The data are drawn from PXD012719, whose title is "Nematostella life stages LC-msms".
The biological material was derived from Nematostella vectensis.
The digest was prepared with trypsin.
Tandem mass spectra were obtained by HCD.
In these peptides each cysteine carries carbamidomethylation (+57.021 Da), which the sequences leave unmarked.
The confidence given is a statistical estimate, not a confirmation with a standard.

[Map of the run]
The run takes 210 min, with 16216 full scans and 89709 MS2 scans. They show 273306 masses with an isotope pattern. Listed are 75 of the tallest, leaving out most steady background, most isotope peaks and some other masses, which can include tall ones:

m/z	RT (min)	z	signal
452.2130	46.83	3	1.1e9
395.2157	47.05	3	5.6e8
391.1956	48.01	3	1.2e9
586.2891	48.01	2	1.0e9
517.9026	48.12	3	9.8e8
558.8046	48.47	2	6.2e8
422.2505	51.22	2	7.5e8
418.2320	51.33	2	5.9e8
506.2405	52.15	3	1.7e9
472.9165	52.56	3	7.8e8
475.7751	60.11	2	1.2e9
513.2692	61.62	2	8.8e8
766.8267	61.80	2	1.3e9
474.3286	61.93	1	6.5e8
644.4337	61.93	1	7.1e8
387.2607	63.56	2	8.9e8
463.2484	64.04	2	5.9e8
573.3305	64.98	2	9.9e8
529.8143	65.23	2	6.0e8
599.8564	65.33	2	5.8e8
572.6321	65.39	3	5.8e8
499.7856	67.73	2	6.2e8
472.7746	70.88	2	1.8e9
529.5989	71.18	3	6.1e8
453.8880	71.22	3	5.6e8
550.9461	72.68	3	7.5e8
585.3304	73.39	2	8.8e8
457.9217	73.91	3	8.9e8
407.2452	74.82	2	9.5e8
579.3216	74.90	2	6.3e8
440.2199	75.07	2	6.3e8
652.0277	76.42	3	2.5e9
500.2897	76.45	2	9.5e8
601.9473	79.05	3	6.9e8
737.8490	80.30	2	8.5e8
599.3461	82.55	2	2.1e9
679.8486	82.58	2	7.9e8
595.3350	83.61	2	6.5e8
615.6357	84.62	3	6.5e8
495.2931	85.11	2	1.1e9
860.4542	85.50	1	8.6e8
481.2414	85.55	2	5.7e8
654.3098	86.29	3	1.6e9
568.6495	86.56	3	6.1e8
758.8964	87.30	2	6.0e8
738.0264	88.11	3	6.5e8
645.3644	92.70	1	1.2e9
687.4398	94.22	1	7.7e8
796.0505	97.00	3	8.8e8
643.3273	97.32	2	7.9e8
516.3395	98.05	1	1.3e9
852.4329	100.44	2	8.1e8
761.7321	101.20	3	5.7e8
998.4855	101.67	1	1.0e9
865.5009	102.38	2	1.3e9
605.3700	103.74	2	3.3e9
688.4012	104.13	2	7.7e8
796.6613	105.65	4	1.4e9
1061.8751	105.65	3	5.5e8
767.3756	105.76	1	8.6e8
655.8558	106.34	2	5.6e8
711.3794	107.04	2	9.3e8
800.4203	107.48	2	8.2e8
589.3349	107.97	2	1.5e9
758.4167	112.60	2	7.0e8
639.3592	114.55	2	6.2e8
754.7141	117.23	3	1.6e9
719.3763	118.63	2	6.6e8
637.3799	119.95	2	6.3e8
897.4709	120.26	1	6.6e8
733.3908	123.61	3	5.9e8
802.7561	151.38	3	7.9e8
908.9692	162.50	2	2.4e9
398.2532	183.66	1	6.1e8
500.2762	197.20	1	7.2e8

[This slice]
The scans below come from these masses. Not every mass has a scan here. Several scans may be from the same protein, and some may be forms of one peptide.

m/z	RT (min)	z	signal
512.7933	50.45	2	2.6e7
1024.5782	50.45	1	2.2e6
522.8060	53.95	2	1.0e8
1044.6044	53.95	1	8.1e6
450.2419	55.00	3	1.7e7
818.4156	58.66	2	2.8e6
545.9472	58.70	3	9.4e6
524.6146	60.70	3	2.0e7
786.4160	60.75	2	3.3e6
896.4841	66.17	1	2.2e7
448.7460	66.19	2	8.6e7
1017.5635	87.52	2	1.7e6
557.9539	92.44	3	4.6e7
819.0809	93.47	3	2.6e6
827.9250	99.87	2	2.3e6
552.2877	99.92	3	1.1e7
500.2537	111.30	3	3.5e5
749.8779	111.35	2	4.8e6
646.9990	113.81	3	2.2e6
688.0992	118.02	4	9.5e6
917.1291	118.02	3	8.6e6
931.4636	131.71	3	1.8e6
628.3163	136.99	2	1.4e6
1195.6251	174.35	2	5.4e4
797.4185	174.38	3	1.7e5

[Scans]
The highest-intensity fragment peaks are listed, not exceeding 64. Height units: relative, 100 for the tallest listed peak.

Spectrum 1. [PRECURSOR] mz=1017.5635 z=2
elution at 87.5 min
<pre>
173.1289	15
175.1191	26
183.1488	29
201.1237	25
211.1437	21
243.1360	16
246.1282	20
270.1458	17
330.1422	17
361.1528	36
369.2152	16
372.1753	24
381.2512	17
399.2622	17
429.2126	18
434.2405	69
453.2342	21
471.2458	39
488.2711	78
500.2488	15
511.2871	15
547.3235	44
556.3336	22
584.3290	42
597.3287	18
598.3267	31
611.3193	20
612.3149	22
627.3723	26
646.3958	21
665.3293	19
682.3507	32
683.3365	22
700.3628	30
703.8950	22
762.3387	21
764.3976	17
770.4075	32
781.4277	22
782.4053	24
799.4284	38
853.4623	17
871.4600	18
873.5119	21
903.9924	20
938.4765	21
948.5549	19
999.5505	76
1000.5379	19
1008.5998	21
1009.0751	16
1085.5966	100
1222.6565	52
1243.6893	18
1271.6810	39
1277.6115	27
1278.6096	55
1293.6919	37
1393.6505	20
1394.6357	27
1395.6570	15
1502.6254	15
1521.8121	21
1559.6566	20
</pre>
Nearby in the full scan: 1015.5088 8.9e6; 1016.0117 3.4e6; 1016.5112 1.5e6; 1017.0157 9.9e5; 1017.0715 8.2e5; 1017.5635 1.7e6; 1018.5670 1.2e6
First choice: LLTAIDIAHPDKIEQLSR at M+1 (0.90)
From: Glutathione S-transferase kappa (NEMVEDRAFT_v1g244928, A7SFL2)
Assigned peaks: 175.1191 is y1 | 381.2512 is b4-H2O | 399.2622 is b4 | 627.3723 is b6 | 703.8950 is y12++ | 853.4623 is y15++ | 873.5119 is y7 | 903.9924 is y16++ | 948.5549 is b9 | 1085.5966 is y9 | 1222.6565 is y10 | 1293.6919 is y11 | 1521.8121 is y13

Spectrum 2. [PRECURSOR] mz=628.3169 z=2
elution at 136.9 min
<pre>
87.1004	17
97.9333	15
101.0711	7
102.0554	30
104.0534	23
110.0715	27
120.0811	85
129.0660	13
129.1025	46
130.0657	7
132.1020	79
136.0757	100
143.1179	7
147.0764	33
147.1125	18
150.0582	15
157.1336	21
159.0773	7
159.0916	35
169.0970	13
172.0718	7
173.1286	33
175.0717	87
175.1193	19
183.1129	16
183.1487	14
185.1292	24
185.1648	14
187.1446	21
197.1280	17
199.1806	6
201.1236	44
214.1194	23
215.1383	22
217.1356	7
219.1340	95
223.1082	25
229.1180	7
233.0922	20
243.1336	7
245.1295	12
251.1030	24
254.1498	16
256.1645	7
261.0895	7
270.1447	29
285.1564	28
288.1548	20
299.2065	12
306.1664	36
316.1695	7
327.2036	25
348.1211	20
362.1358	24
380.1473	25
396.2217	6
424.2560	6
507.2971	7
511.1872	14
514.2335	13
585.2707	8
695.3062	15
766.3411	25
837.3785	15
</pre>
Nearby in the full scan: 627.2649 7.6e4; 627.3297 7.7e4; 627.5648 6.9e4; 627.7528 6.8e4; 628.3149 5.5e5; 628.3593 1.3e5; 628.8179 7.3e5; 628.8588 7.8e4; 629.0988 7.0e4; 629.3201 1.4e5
First choice: YSEMIAAAISSL (0.99)
From: H15 domain-containing protein (NEMVEDRAFT_v1g29793, A7SLB2)
Assigned peaks: 102.0554 is imm. E | 104.0534 is imm. M | 132.1020 is y1 | 136.0757 is imm. Y | 201.1236 is y2-H2O | 214.1194 is int(AAA) | 219.1340 is y2 | 223.1082 is a2 | 233.0922 is b2-H2O | 251.1030 is b2 | 256.1645 is int(IAA) | 288.1548 is y3-H2O | 306.1664 is y3 | 316.1695 is int(MIA) | 327.2036 is int(IAAA) | 348.1211 is int(SEM) | 362.1358 is b3-H2O | 380.1473 is b3 | 511.1872 is b4 | 695.3062 is b6 | 766.3411 is b7 | 837.3785 is b8

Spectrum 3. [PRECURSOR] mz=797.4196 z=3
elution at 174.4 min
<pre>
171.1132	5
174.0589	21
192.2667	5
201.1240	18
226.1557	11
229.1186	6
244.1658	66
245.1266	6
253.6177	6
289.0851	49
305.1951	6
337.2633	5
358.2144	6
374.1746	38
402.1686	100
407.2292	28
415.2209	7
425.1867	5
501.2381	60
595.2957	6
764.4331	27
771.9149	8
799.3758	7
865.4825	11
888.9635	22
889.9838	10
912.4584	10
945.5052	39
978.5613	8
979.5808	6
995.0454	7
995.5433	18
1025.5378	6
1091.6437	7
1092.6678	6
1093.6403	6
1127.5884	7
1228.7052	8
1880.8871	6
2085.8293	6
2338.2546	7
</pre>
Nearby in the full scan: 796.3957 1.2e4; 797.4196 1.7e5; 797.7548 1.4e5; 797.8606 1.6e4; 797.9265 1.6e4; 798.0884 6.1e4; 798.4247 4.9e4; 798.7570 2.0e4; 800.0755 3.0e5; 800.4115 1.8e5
First choice: [Acetyl]-MDLVLSFADQHLLTPFIYPK (0.99)
From: Fatty acid hydroxylase domain-containing protein (NEMVEDRAFT_v1g243571, A7S8H8)
Assigned peaks: 174.0589 is b1 | 201.1240 is int(LS) | 226.1557 is y2-H2O | 229.1186 is int(DL) | 244.1658 is y2 | 245.1266 is int(PF) | 289.0851 is b2 | 358.2144 is int(PFI) | 374.1746 is a3 | 402.1686 is b3 | 407.2292 is y3 | 501.2381 is b4 | 764.4331 is y6 | 771.9149 is y13++ | 865.4825 is y7 | 888.9635 is y15++ | 945.5052 is y16++ | 978.5613 is y8 | 995.0454 is y17++ | 1091.6437 is y9 | 1228.7052 is y10

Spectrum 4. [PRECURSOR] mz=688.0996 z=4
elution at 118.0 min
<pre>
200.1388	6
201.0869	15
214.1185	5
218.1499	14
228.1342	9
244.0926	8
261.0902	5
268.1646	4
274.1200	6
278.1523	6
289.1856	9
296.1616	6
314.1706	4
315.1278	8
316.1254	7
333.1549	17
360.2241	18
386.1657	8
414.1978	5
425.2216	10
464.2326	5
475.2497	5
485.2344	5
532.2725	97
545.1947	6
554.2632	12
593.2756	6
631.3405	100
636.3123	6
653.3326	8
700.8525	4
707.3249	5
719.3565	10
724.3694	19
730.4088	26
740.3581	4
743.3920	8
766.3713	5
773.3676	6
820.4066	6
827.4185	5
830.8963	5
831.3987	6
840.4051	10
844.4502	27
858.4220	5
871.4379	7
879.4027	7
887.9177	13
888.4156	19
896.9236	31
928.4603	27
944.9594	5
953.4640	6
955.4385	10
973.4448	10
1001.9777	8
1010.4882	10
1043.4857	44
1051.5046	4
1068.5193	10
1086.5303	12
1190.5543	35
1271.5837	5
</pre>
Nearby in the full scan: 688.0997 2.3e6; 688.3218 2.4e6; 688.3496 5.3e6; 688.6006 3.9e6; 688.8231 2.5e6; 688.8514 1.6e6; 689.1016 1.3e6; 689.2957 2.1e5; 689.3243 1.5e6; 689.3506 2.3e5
First choice: EALSDKVDDIKGFMENLNVVGDAAAK (0.99)
From: Uncharacterized protein (NEMVEDRAFT_v1g220404, A7T0F6)
Assigned peaks: 200.1388 is y2-H2O | 201.0869 is b2 | 214.1185 is int(NV) | 218.1499 is y2 | 228.1342 is int(NL) | 244.0926 is int(EN) | 261.0902 is int(ME) | 289.1856 is y3 | 296.1616 is b3-H2O | 314.1706 is b3 | 315.1278 is int(GDAA) | 360.2241 is y4 | 464.2326 is int(KGFM) | 475.2497 is y5 | 532.2725 is y6 | 631.3405 is y7 | 700.8525 is b13-H2O++ | 730.4088 is y8 | 743.3920 is b7 | 766.3713 is b14-H2O++ | 827.4185 is y9-NH3 | 830.8963 is b15-H2O++ | 831.3987 is b15-H2O++ 13C | 840.4051 is b8-H2O | 844.4502 is y9 | 858.4220 is b8 | 887.9177 is b16-H2O++ | 888.4156 is b16-NH3++ | 896.9236 is b16++ | 944.9594 is b17-NH3++ | 953.4640 is b17++ | 955.4385 is b9-H2O | 973.4448 is b9 | 1001.9777 is b18-NH3++ | 1010.4882 is b18++ | 1051.5046 is b19-NH3++ | 1068.5193 is b10-H2O | 1086.5303 is b10

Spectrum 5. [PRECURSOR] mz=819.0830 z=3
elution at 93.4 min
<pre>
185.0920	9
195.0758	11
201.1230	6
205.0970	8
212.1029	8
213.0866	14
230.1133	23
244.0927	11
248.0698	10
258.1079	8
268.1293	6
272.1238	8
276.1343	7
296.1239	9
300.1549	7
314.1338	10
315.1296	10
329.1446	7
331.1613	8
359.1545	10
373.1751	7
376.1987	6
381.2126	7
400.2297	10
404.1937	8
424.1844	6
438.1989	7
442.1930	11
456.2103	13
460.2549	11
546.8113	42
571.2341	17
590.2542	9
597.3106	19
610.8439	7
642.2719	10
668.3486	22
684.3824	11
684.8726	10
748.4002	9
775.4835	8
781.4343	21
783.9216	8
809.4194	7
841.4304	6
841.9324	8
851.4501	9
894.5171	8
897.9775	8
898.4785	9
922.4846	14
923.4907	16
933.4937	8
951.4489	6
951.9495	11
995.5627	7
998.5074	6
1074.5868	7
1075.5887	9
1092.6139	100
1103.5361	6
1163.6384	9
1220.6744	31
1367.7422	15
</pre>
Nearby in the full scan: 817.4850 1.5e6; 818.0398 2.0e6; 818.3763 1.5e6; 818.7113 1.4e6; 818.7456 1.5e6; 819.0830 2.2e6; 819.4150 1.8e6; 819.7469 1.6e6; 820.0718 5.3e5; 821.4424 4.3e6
First choice: ETTQEALDAGAFGAPTIIAHANGAK at M+1 (0.99)
From: Glutathione S-transferase kappa (NEMVEDRAFT_v1g244928, A7SFL2)
Assigned peaks: 201.1230 is y2-NH3 | 205.0970 is int(FG) | 212.1029 is int(TQ-H2O) | 213.0866 is b2-H2O | 230.1133 is int(TQ) | 244.0927 is int(DAG) | 258.1079 is int(QE) | 276.1343 is int(GAF) | 300.1549 is int(ALD) | 314.1338 is b3-H2O | 315.1296 is int(DAGA) | 329.1446 is int(QEA) | 331.1613 is int(TTQ) | 359.1545 is int(TQE) | 442.1930 is b4-H2O | 460.2549 is y5 | 546.8113 is y11++ | 571.2341 is b5-H2O | 597.3106 is y6 | 610.8439 is y13++ | 642.2719 is b6-H2O | 668.3486 is y7 | 684.3824 is y14++ | 748.4002 is y16++ | 781.4343 is y8 | 783.9216 is y17++ | 841.4304 is y18++ | 841.9324 is y18++ 13C | 894.5171 is y9 | 897.9775 is y19++ | 898.4785 is y19++ 13C | 933.4937 is y20++ | 995.5627 is y10 | 1075.5887 is y11-NH3 | 1092.6139 is y11 | 1163.6384 is y12 | 1220.6744 is y13 | 1367.7422 is y14

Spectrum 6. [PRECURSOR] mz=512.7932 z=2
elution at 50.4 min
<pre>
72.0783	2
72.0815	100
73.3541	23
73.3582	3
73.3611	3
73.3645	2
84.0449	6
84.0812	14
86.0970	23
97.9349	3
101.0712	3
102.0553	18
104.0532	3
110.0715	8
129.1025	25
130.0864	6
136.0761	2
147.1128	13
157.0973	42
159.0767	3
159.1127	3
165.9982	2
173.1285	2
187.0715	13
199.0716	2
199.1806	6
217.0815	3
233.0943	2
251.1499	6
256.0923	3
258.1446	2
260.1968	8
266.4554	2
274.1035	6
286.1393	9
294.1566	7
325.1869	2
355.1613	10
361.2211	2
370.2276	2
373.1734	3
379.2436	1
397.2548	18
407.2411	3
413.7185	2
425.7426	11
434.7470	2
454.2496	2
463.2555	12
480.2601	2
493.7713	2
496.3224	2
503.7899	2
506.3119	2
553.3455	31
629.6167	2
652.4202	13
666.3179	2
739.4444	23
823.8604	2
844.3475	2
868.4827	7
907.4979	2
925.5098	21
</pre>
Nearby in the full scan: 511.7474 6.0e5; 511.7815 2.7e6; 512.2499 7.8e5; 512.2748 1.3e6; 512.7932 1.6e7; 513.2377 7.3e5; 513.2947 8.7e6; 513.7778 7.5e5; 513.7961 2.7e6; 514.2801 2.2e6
First choice: VGESVGVHLK (0.99)
From: H15 domain-containing protein (NEMVEDRAFT_v1g29793, A7SLB2)
Assigned peaks: 72.0815 is imm. V | 84.0449 is imm. E-H2O | 84.0812 is imm. K-NH3 | 86.0970 is imm. L/I | 102.0553 is imm. E | 110.0715 is imm. H | 129.1025 is a2 | 130.0864 is y1-NH3 | 147.1128 is y1 | 157.0973 is b2 | 159.0767 is int(GE-CO) | 187.0715 is int(GE) | 199.0716 is int(ES-H2O) | 217.0815 is int(ES) | 251.1499 is int(HL) | 256.0923 is int(GES-H2O) | 258.1446 is a3 | 260.1968 is y2 | 274.1035 is int(GES) | 286.1393 is b3 | 294.1566 is int(GVH) | 355.1613 is b4-H2O | 361.2211 is y7-H2O++ | 370.2276 is y7++ | 373.1734 is b4 | 379.2436 is y3-H2O | 397.2548 is y3 | 407.2411 is int(GVHL) | 425.7426 is y8-H2O++ | 434.7470 is y8++ | 454.2496 is y9-H2O++ | 463.2555 is y9++ | 496.3224 is y4 | 503.7899 is precursor-H2O++ | 553.3455 is y5 | 652.4202 is y6 | 739.4444 is y7 | 868.4827 is y8 | 907.4979 is y9-H2O | 925.5098 is y9

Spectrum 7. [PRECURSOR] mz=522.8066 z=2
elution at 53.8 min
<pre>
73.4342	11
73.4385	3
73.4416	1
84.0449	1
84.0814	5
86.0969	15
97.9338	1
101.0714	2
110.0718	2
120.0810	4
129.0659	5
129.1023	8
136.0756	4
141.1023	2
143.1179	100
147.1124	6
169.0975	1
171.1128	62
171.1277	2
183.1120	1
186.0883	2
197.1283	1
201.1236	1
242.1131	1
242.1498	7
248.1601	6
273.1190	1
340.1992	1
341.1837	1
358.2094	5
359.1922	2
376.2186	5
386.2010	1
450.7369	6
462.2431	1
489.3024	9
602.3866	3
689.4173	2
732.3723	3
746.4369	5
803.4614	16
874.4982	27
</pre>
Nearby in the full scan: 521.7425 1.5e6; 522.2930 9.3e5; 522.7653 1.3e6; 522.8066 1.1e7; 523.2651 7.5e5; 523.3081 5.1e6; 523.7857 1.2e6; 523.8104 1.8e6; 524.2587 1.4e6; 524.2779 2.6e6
First choice: AVAGGSILQTK (0.99)
From: H15 domain-containing protein (NEMVEDRAFT_v1g29793, A7SLB2)
Assigned peaks: 84.0449 is imm. Q-NH3 | 84.0814 is imm. K-NH3 | 86.0969 is imm. L/I | 101.0714 is imm. Q | 129.0659 is int(AG) | 129.1023 is y1-H2O | 143.1179 is a2 | 147.1124 is y1 | 171.1128 is b2 | 183.1120 is int(SI-H2O) | 186.0883 is int(AGG) | 201.1236 is int(SI) | 242.1498 is b3 | 248.1601 is y2 | 273.1190 is int(AGGS) | 358.2094 is y3-H2O | 359.1922 is y3-NH3 | 376.2186 is y3 | 489.3024 is y4 | 602.3866 is y5 | 689.4173 is y6 | 746.4369 is y7 | 803.4614 is y8 | 874.4982 is y9

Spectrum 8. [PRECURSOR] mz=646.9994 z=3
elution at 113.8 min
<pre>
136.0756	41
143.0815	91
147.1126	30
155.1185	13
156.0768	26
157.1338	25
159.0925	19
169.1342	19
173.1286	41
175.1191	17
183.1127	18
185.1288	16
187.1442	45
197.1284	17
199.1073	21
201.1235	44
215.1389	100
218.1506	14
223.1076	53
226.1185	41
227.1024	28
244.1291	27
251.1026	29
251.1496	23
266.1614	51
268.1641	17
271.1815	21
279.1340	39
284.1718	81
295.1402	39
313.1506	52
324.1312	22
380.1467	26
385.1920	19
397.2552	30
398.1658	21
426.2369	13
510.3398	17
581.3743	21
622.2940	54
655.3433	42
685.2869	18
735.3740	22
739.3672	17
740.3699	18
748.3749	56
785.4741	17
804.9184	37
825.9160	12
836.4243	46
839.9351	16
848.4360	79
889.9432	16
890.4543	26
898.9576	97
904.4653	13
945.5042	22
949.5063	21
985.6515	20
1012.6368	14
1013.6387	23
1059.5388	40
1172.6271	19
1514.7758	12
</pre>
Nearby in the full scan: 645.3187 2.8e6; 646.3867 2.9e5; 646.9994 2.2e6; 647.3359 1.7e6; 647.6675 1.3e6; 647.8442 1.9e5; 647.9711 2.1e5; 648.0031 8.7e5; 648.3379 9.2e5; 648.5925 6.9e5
First choice: [Carbamyl]-VTSIADHLNCGFALIHK (0.90)
From: ribose-phosphate diphosphokinase (NEMVEDRAFT_v1g180130, A7RNC7)
Assigned peaks: 143.0815 is b1 | 147.1126 is y1 | 157.1338 is int(IA-CO) | 173.1286 is int(SI-CO) | 183.1127 is int(SI-H2O) | 185.1288 is int(IA) | 201.1235 is int(SI) | 226.1185 is b2-H2O | 244.1291 is b2 | 251.1496 is int(HL) | 266.1614 is y2-H2O | 284.1718 is y2 | 313.1506 is b3-H2O | 324.1312 is int(ADH) | 397.2552 is y3 | 426.2369 is b4-H2O | 510.3398 is y4 | 581.3743 is y5 | 655.3433 is y11++ | 739.3672 is y13-H2O++ | 748.3749 is y13++ | 785.4741 is y7 | 804.9184 is y14++ | 848.4360 is y15++ | 898.9576 is y16++ | 945.5042 is y8 | 1059.5388 is y9 | 1172.6271 is y10

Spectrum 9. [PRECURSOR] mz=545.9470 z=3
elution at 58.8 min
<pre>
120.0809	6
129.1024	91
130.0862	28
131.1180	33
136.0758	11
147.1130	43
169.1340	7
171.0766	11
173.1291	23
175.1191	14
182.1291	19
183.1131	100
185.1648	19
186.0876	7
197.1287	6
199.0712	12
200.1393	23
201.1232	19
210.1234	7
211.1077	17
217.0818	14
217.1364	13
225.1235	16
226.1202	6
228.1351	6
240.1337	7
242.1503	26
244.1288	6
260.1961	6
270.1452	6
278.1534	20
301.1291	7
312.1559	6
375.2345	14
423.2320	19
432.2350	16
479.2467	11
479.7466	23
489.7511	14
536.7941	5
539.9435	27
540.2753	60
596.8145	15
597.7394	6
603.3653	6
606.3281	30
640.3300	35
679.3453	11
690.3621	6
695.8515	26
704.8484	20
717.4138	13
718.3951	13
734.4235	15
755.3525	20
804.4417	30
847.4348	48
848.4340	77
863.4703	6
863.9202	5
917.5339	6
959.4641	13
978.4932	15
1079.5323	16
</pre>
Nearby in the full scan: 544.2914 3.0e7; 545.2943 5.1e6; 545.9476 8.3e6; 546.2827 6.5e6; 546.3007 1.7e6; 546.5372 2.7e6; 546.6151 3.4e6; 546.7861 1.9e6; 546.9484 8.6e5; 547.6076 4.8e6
First choice: QVESLTDEKTNLMK (0.99)
From: Uncharacterized protein (NEMVEDRAFT_v1g220404, A7T0F6)
Assigned peaks: 129.1024 is y1-H2O | 130.0862 is y1-NH3 | 147.1130 is y1 | 200.1393 is a2 | 210.1234 is b2-H2O | 211.1077 is b2-NH3 | 228.1351 is b2 | 278.1534 is y2 | 423.2320 is y7-H2O++ | 432.2350 is y7++ | 489.7511 is y8++ | 539.9435 is precursor-H2O+++ | 540.2753 is y9++ | 596.8145 is y10++ | 606.3281 is y5 | 640.3300 is y11++ | 695.8515 is y12-H2O++ | 704.8484 is y12++ | 734.4235 is y6 | 755.3525 is b7-H2O | 863.4703 is y7 | 978.4932 is y8 | 1079.5323 is y9

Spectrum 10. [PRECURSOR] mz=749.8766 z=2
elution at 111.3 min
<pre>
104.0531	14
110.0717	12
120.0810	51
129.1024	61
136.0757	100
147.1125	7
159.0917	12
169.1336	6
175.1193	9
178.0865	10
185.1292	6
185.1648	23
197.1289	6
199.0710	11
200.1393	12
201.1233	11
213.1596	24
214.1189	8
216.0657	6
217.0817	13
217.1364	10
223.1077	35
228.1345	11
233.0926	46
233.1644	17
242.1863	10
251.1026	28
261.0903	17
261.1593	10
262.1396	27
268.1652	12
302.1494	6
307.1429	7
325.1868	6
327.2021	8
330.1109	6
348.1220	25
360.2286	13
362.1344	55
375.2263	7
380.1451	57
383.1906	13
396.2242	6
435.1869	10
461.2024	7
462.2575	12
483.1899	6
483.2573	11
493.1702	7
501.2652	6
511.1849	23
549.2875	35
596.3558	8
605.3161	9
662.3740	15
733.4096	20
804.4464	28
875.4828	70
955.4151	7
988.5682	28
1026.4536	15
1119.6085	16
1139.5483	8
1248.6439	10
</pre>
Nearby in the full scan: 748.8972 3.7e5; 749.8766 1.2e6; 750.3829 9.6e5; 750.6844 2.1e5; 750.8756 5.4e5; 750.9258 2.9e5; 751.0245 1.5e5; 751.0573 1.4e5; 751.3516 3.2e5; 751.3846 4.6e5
Relative to scan 2, this peptide measures about 243.12 Da heavier. The peaks in common include that scan's b2, b3 and b4. Shifted by that mass: scan 2's y1 to 375.2263 (y3 here), y2 to 462.2575 (y4 here), y3 to 549.2875 (y5 here).
First choice: YSEMIAAAISSLKD (0.99)
From: H15 domain-containing protein (NEMVEDRAFT_v1g29793, A7SLB2)
Assigned peaks: 104.0531 is imm. M | 136.0757 is imm. Y | 185.1292 is int(IA) | 199.0710 is int(SE-H2O) | 201.1233 is int(IS) | 214.1189 is int(AAA) | 217.0817 is int(SE) | 223.1077 is a2 | 233.0926 is b2-H2O | 242.1863 is int(LK) | 251.1026 is b2 | 261.0903 is int(EM) | 262.1396 is y2 | 327.2021 is int(IAAA) | 330.1109 is int(SEM-H2O) | 348.1220 is int(SEM) | 362.1344 is b3-H2O | 375.2263 is y3 | 380.1451 is b3 | 462.2575 is y4 | 483.1899 is a4 | 493.1702 is b4-H2O | 511.1849 is b4 | 549.2875 is y5 | 662.3740 is y6 | 733.4096 is y7 | 804.4464 is y8 | 875.4828 is y9 | 988.5682 is y10 | 1119.6085 is y11 | 1248.6439 is y12

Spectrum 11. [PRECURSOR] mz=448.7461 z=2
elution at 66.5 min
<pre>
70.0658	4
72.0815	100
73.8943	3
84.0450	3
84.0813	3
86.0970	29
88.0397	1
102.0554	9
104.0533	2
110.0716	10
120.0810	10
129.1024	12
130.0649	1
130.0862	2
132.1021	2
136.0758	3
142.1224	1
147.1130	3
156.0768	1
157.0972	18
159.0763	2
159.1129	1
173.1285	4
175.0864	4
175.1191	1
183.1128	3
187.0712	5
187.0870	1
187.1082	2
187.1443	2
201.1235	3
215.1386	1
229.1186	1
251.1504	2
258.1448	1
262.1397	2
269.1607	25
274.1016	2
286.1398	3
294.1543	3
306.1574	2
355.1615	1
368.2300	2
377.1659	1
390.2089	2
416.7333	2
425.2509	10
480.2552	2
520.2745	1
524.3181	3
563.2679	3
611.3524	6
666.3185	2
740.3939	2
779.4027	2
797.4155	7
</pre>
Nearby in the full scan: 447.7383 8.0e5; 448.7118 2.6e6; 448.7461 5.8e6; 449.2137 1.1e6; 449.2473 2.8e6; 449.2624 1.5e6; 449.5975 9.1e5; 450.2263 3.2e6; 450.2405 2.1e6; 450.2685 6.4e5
Compared with scan 6, the neutral mass is about 128.09 Da lighter. Shared peaks include scan 6's b2 and b3. Shifted by that mass: scan 6's y2 to 132.1021 (y1 here), y3 to 269.1607 (y2 here), y4 to 368.2300 (y3 here), y5 to 425.2509 (y4 here), y6 to 524.3181 (y5 here).
First choice: VGESVGVHL (0.99)
From: H15 domain-containing protein (NEMVEDRAFT_v1g29793, A7SLB2)
Assigned peaks: 72.0815 is imm. V | 84.0450 is imm. E-H2O | 86.0970 is imm. L/I | 102.0554 is imm. E | 110.0716 is imm. H | 129.1024 is a2 | 132.1021 is y1 | 157.0972 is b2 | 159.0763 is int(GE-CO) | 159.1129 is int(SV-CO) | 187.0712 is int(GE) | 187.1082 is int(SV) | 251.1504 is y2-H2O | 258.1448 is a3 | 269.1607 is y2 | 274.1016 is int(GES) | 286.1398 is b3 | 294.1543 is int(GVH) | 355.1615 is b4-H2O | 368.2300 is y3 | 390.2089 is y8-H2O++ | 425.2509 is y4 | 524.3181 is y5 | 611.3524 is y6 | 740.3939 is y7 | 779.4027 is y8-H2O | 797.4155 is y8

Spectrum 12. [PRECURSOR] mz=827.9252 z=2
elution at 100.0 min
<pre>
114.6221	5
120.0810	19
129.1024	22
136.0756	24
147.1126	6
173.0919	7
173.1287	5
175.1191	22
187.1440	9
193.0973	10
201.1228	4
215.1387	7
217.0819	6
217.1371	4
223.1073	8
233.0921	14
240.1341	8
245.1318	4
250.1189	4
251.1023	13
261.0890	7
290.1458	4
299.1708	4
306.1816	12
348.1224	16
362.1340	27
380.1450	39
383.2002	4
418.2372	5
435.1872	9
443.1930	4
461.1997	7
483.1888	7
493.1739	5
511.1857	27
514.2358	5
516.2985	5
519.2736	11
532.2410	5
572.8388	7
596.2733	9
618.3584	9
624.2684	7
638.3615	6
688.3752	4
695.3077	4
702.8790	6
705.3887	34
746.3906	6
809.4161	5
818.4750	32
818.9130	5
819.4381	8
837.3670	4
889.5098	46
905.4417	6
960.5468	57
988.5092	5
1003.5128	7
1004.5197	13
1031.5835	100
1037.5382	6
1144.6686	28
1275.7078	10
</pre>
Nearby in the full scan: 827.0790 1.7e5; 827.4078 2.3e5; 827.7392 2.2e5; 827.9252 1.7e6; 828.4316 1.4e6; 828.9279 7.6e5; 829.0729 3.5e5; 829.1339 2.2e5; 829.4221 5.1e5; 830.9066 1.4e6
Against scan 10, this peptide measures about 156.10 Da heavier. Shared peaks include that scan's b2, b3 and b4. Moved by the same mass: that scan's y2 to 418.2372 (y3 here), y4 to 618.3584 (y5 here), y5 to 705.3887 (y6 here), y6 to 818.4750 (y7 here), y7 to 889.5098 (y8 here).
First choice: YSEMIAAAISSLKDR (0.99)
From: H15 domain-containing protein (NEMVEDRAFT_v1g29793, A7SLB2)
Assigned peaks: 136.0756 is imm. Y | 173.1287 is int(IS-CO) | 175.1191 is y1 | 201.1228 is int(IS) | 217.0819 is int(SE) | 217.1371 is int(MI-CO) | 223.1073 is a2 | 233.0921 is b2-H2O | 245.1318 is int(MI) | 251.1023 is b2 | 261.0890 is int(EM) | 290.1458 is y2 | 348.1224 is int(SEM) | 362.1340 is b3-H2O | 380.1450 is b3 | 418.2372 is y3 | 483.1888 is a4 | 493.1739 is b4-H2O | 511.1857 is b4 | 516.2985 is y10++ | 572.8388 is y11++ | 596.2733 is a5 | 618.3584 is y5 | 624.2684 is b5 | 638.3615 is y12++ | 695.3077 is b6 | 702.8790 is y13++ | 705.3887 is y6 | 746.3906 is y14++ | 818.4750 is y7 | 889.5098 is y8 | 960.5468 is y9 | 1031.5835 is y10 | 1144.6686 is y11 | 1275.7078 is y12

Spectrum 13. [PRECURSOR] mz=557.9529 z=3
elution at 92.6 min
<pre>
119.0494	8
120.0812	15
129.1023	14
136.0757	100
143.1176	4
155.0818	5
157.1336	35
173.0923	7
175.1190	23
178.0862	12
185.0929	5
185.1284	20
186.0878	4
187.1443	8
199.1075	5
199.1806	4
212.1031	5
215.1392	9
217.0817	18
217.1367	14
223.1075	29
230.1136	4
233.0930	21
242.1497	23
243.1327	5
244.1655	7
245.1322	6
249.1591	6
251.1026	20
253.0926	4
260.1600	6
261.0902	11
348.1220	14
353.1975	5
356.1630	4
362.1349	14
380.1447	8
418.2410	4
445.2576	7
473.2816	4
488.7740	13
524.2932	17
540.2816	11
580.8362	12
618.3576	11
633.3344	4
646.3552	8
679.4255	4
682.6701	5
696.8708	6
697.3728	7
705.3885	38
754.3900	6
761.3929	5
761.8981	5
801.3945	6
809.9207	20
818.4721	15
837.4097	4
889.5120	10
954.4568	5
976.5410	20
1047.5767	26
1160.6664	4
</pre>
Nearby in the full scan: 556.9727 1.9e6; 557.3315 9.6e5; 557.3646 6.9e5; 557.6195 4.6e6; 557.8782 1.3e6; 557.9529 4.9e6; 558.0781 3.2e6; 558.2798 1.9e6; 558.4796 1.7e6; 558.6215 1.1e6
First choice: YSEM[Oxidation]IAAAISSLKDR at M+1 (0.99)
From: H15 domain-containing protein (NEMVEDRAFT_v1g29793, A7SLB2)
Assigned peaks: 136.0757 is imm. Y | 157.1336 is int(IA-CO) | 175.1190 is y1 | 185.1284 is int(IA) | 217.0817 is int(SE) | 223.1075 is a2 | 233.0930 is b2-H2O | 251.1026 is b2 | 353.1975 is y6++ | 362.1349 is b3-H2O | 380.1447 is b3 | 418.2410 is y3 | 445.2576 is y8++ | 618.3576 is y5 | 646.3552 is y12++ | 705.3885 is y6 | 754.3900 is y14++ | 818.4721 is y7 | 889.5120 is y8

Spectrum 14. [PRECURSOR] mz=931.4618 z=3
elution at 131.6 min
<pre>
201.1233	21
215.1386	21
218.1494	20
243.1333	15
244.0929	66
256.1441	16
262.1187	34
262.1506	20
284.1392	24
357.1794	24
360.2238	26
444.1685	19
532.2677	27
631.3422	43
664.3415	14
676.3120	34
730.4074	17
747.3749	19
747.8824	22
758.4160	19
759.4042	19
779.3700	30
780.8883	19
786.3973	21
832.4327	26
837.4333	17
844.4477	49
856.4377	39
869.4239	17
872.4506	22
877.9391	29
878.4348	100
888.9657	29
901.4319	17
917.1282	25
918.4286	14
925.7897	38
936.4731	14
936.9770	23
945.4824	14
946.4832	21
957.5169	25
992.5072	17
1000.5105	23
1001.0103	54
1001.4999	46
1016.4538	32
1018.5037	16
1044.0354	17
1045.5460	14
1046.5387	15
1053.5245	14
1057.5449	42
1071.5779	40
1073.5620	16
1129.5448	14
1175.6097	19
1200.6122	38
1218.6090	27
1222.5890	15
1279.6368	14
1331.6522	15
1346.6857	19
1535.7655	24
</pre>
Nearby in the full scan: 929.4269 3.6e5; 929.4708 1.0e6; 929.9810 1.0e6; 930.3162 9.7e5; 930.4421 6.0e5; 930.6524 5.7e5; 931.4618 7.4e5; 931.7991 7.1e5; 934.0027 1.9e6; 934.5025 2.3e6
Relative to scan 4, the neutral mass is about 42.99 Da heavier. Shared peaks include that scan's y2, y4, y6, y7, y8 and y9. Moved by the same mass, divided by the ion's charge: scan 4's b7 to 786.3973, b8 to 901.4319, b9 to 1016.4538, b10 to 1129.5448, b16++ to 918.4286.
First choice: [Carbamyl]-EALSDKVDDIKGFMENLNVVGDAAAK (0.85)
From: Uncharacterized protein (NEMVEDRAFT_v1g220404, A7T0F6)
Assigned peaks: 201.1233 is y2-NH3 | 218.1494 is y2 | 244.0929 is b2 | 357.1794 is b3 | 360.2238 is y4 | 532.2677 is y6 | 631.3422 is y7 | 730.4074 is y8 | 786.3973 is b7 | 832.4327 is y16++ | 844.4477 is y9 | 888.9657 is y17++ | 901.4319 is b8 | 918.4286 is b16++ | 925.7897 is precursor-NH3+++ | 946.4832 is y18++ | 1016.4538 is b9 | 1053.5245 is y20++ | 1071.5779 is y11 | 1129.5448 is b10 | 1200.6122 is y12 | 1218.6090 is y23++ | 1331.6522 is y13 | 1535.7655 is y15

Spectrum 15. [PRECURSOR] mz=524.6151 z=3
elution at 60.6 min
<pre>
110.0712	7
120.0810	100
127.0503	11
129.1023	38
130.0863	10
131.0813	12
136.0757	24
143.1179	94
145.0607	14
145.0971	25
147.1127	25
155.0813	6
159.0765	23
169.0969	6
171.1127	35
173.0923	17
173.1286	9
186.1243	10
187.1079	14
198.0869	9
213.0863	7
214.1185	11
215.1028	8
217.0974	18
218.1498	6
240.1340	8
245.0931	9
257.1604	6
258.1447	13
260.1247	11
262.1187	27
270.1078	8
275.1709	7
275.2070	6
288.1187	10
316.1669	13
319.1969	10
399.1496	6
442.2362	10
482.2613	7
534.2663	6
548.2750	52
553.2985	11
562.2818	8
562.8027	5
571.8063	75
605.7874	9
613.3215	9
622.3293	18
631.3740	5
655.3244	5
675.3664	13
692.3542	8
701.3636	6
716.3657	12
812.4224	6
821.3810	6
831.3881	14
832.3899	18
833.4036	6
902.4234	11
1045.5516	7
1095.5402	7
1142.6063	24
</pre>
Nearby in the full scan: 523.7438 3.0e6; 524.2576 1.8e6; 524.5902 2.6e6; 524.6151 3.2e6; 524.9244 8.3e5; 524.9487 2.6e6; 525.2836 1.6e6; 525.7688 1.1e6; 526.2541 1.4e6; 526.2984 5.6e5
First choice: AVSATPGDELENLKK (0.99)
From: Uncharacterized protein (NEMVEDRAFT_v1g220404, A7T0F6)
Assigned peaks: 129.1023 is y1-H2O | 130.0863 is y1-NH3 | 143.1179 is a2 | 147.1127 is y1 | 171.1127 is b2 | 240.1340 is b3-H2O | 258.1447 is b3 | 260.1247 is int(SAT) | 270.1078 is int(PGD) | 275.2070 is y2 | 399.1496 is int(PGDE) | 562.8027 is y10-H2O++ | 571.8063 is y10++ | 613.3215 is y11-H2O++ | 622.3293 is y11++ | 631.3740 is y5 | 692.3542 is y13-H2O++ | 701.3636 is y13++ | 1045.5516 is y9 | 1142.6063 is y10
Probable co-eluting peptide: FNVDPDAHLSAEQK, 3+, precursor 524.26. Ions: 262.1187 is b2 | 275.1709 is y2 | 562.2818 is y5 | 675.3664 is y6 | 812.4224 is y7 | 1095.5402 is y10

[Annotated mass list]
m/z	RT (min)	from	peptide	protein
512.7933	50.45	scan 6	VGESVGVHLK	H15 domain-containing protein (A7SLB2)
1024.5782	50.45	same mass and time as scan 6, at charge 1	VGESVGVHLK	H15 domain-containing protein (A7SLB2)
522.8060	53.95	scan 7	AVAGGSILQTK	H15 domain-containing protein (A7SLB2)
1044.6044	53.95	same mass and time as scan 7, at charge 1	AVAGGSILQTK	H15 domain-containing protein (A7SLB2)
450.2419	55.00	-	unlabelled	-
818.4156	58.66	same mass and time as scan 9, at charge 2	QVESLTDEKTNLMK	Uncharacterized protein (A7T0F6)
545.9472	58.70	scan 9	QVESLTDEKTNLMK	Uncharacterized protein (A7T0F6)
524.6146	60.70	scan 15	AVSATPGDELENLKK	Uncharacterized protein (A7T0F6)
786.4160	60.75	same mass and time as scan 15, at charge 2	AVSATPGDELENLKK	Uncharacterized protein (A7T0F6)
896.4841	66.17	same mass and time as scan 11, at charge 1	VGESVGVHL	H15 domain-containing protein (A7SLB2)
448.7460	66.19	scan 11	VGESVGVHL	H15 domain-containing protein (A7SLB2)
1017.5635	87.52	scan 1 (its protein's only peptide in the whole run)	LLTAIDIAHPDKIEQLSR at M+1	Glutathione S-transferase kappa (A7SFL2) (rests on one peptide)
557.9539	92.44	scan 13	YSEM[Oxidation]IAAAISSLKDR at M+1	H15 domain-containing protein (A7SLB2)
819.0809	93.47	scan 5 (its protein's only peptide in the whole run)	ETTQEALDAGAFGAPTIIAHANGAK at M+1	Glutathione S-transferase kappa (A7SFL2) (rests on one peptide)
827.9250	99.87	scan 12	YSEMIAAAISSLKDR	H15 domain-containing protein (A7SLB2)
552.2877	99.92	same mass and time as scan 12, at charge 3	YSEMIAAAISSLKDR	H15 domain-containing protein (A7SLB2)
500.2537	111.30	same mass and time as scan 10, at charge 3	YSEMIAAAISSLKD	H15 domain-containing protein (A7SLB2)
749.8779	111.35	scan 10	YSEMIAAAISSLKD	H15 domain-containing protein (A7SLB2)
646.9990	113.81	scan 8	[Carbamyl]-VTSIADHLNCGFALIHK	ribose-phosphate diphosphokinase (A7RNC7)
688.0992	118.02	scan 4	EALSDKVDDIKGFMENLNVVGDAAAK	Uncharacterized protein (A7T0F6)
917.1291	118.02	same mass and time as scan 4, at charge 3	EALSDKVDDIKGFMENLNVVGDAAAK	Uncharacterized protein (A7T0F6)
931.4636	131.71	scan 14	[Carbamyl]-EALSDKVDDIKGFMENLNVVGDAAAK	Uncharacterized protein (A7T0F6)
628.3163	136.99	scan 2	YSEMIAAAISSL	H15 domain-containing protein (A7SLB2)
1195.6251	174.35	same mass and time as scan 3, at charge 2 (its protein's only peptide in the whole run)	[Acetyl]-MDLVLSFADQHLLTPFIYPK	Fatty acid hydroxylase domain-containing protein (A7S8H8) (rests on one peptide)
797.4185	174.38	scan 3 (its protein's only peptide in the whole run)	[Acetyl]-MDLVLSFADQHLLTPFIYPK	Fatty acid hydroxylase domain-containing protein (A7S8H8) (rests on one peptide)

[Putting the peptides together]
- Scans 1 and 5: 2 peptides of Glutathione S-transferase kappa (NEMVEDRAFT_v1g244928, A7SFL2). These scans cover residues 102-119 and 170-194 of its 238 residues.
- Scans 2, 6, 7, 10, 11, 12 and 13: 6 peptides of H15 domain-containing protein (NEMVEDRAFT_v1g29793, A7SLB2). These scans cover residues 9-23, 41-50 and 56-66 of its 78 residues.
- Scans 4, 9, 14 and 15: 3 peptides of Uncharacterized protein (NEMVEDRAFT_v1g220404, A7T0F6). These scans cover residues 18-46 and 53-78 of its 157 residues.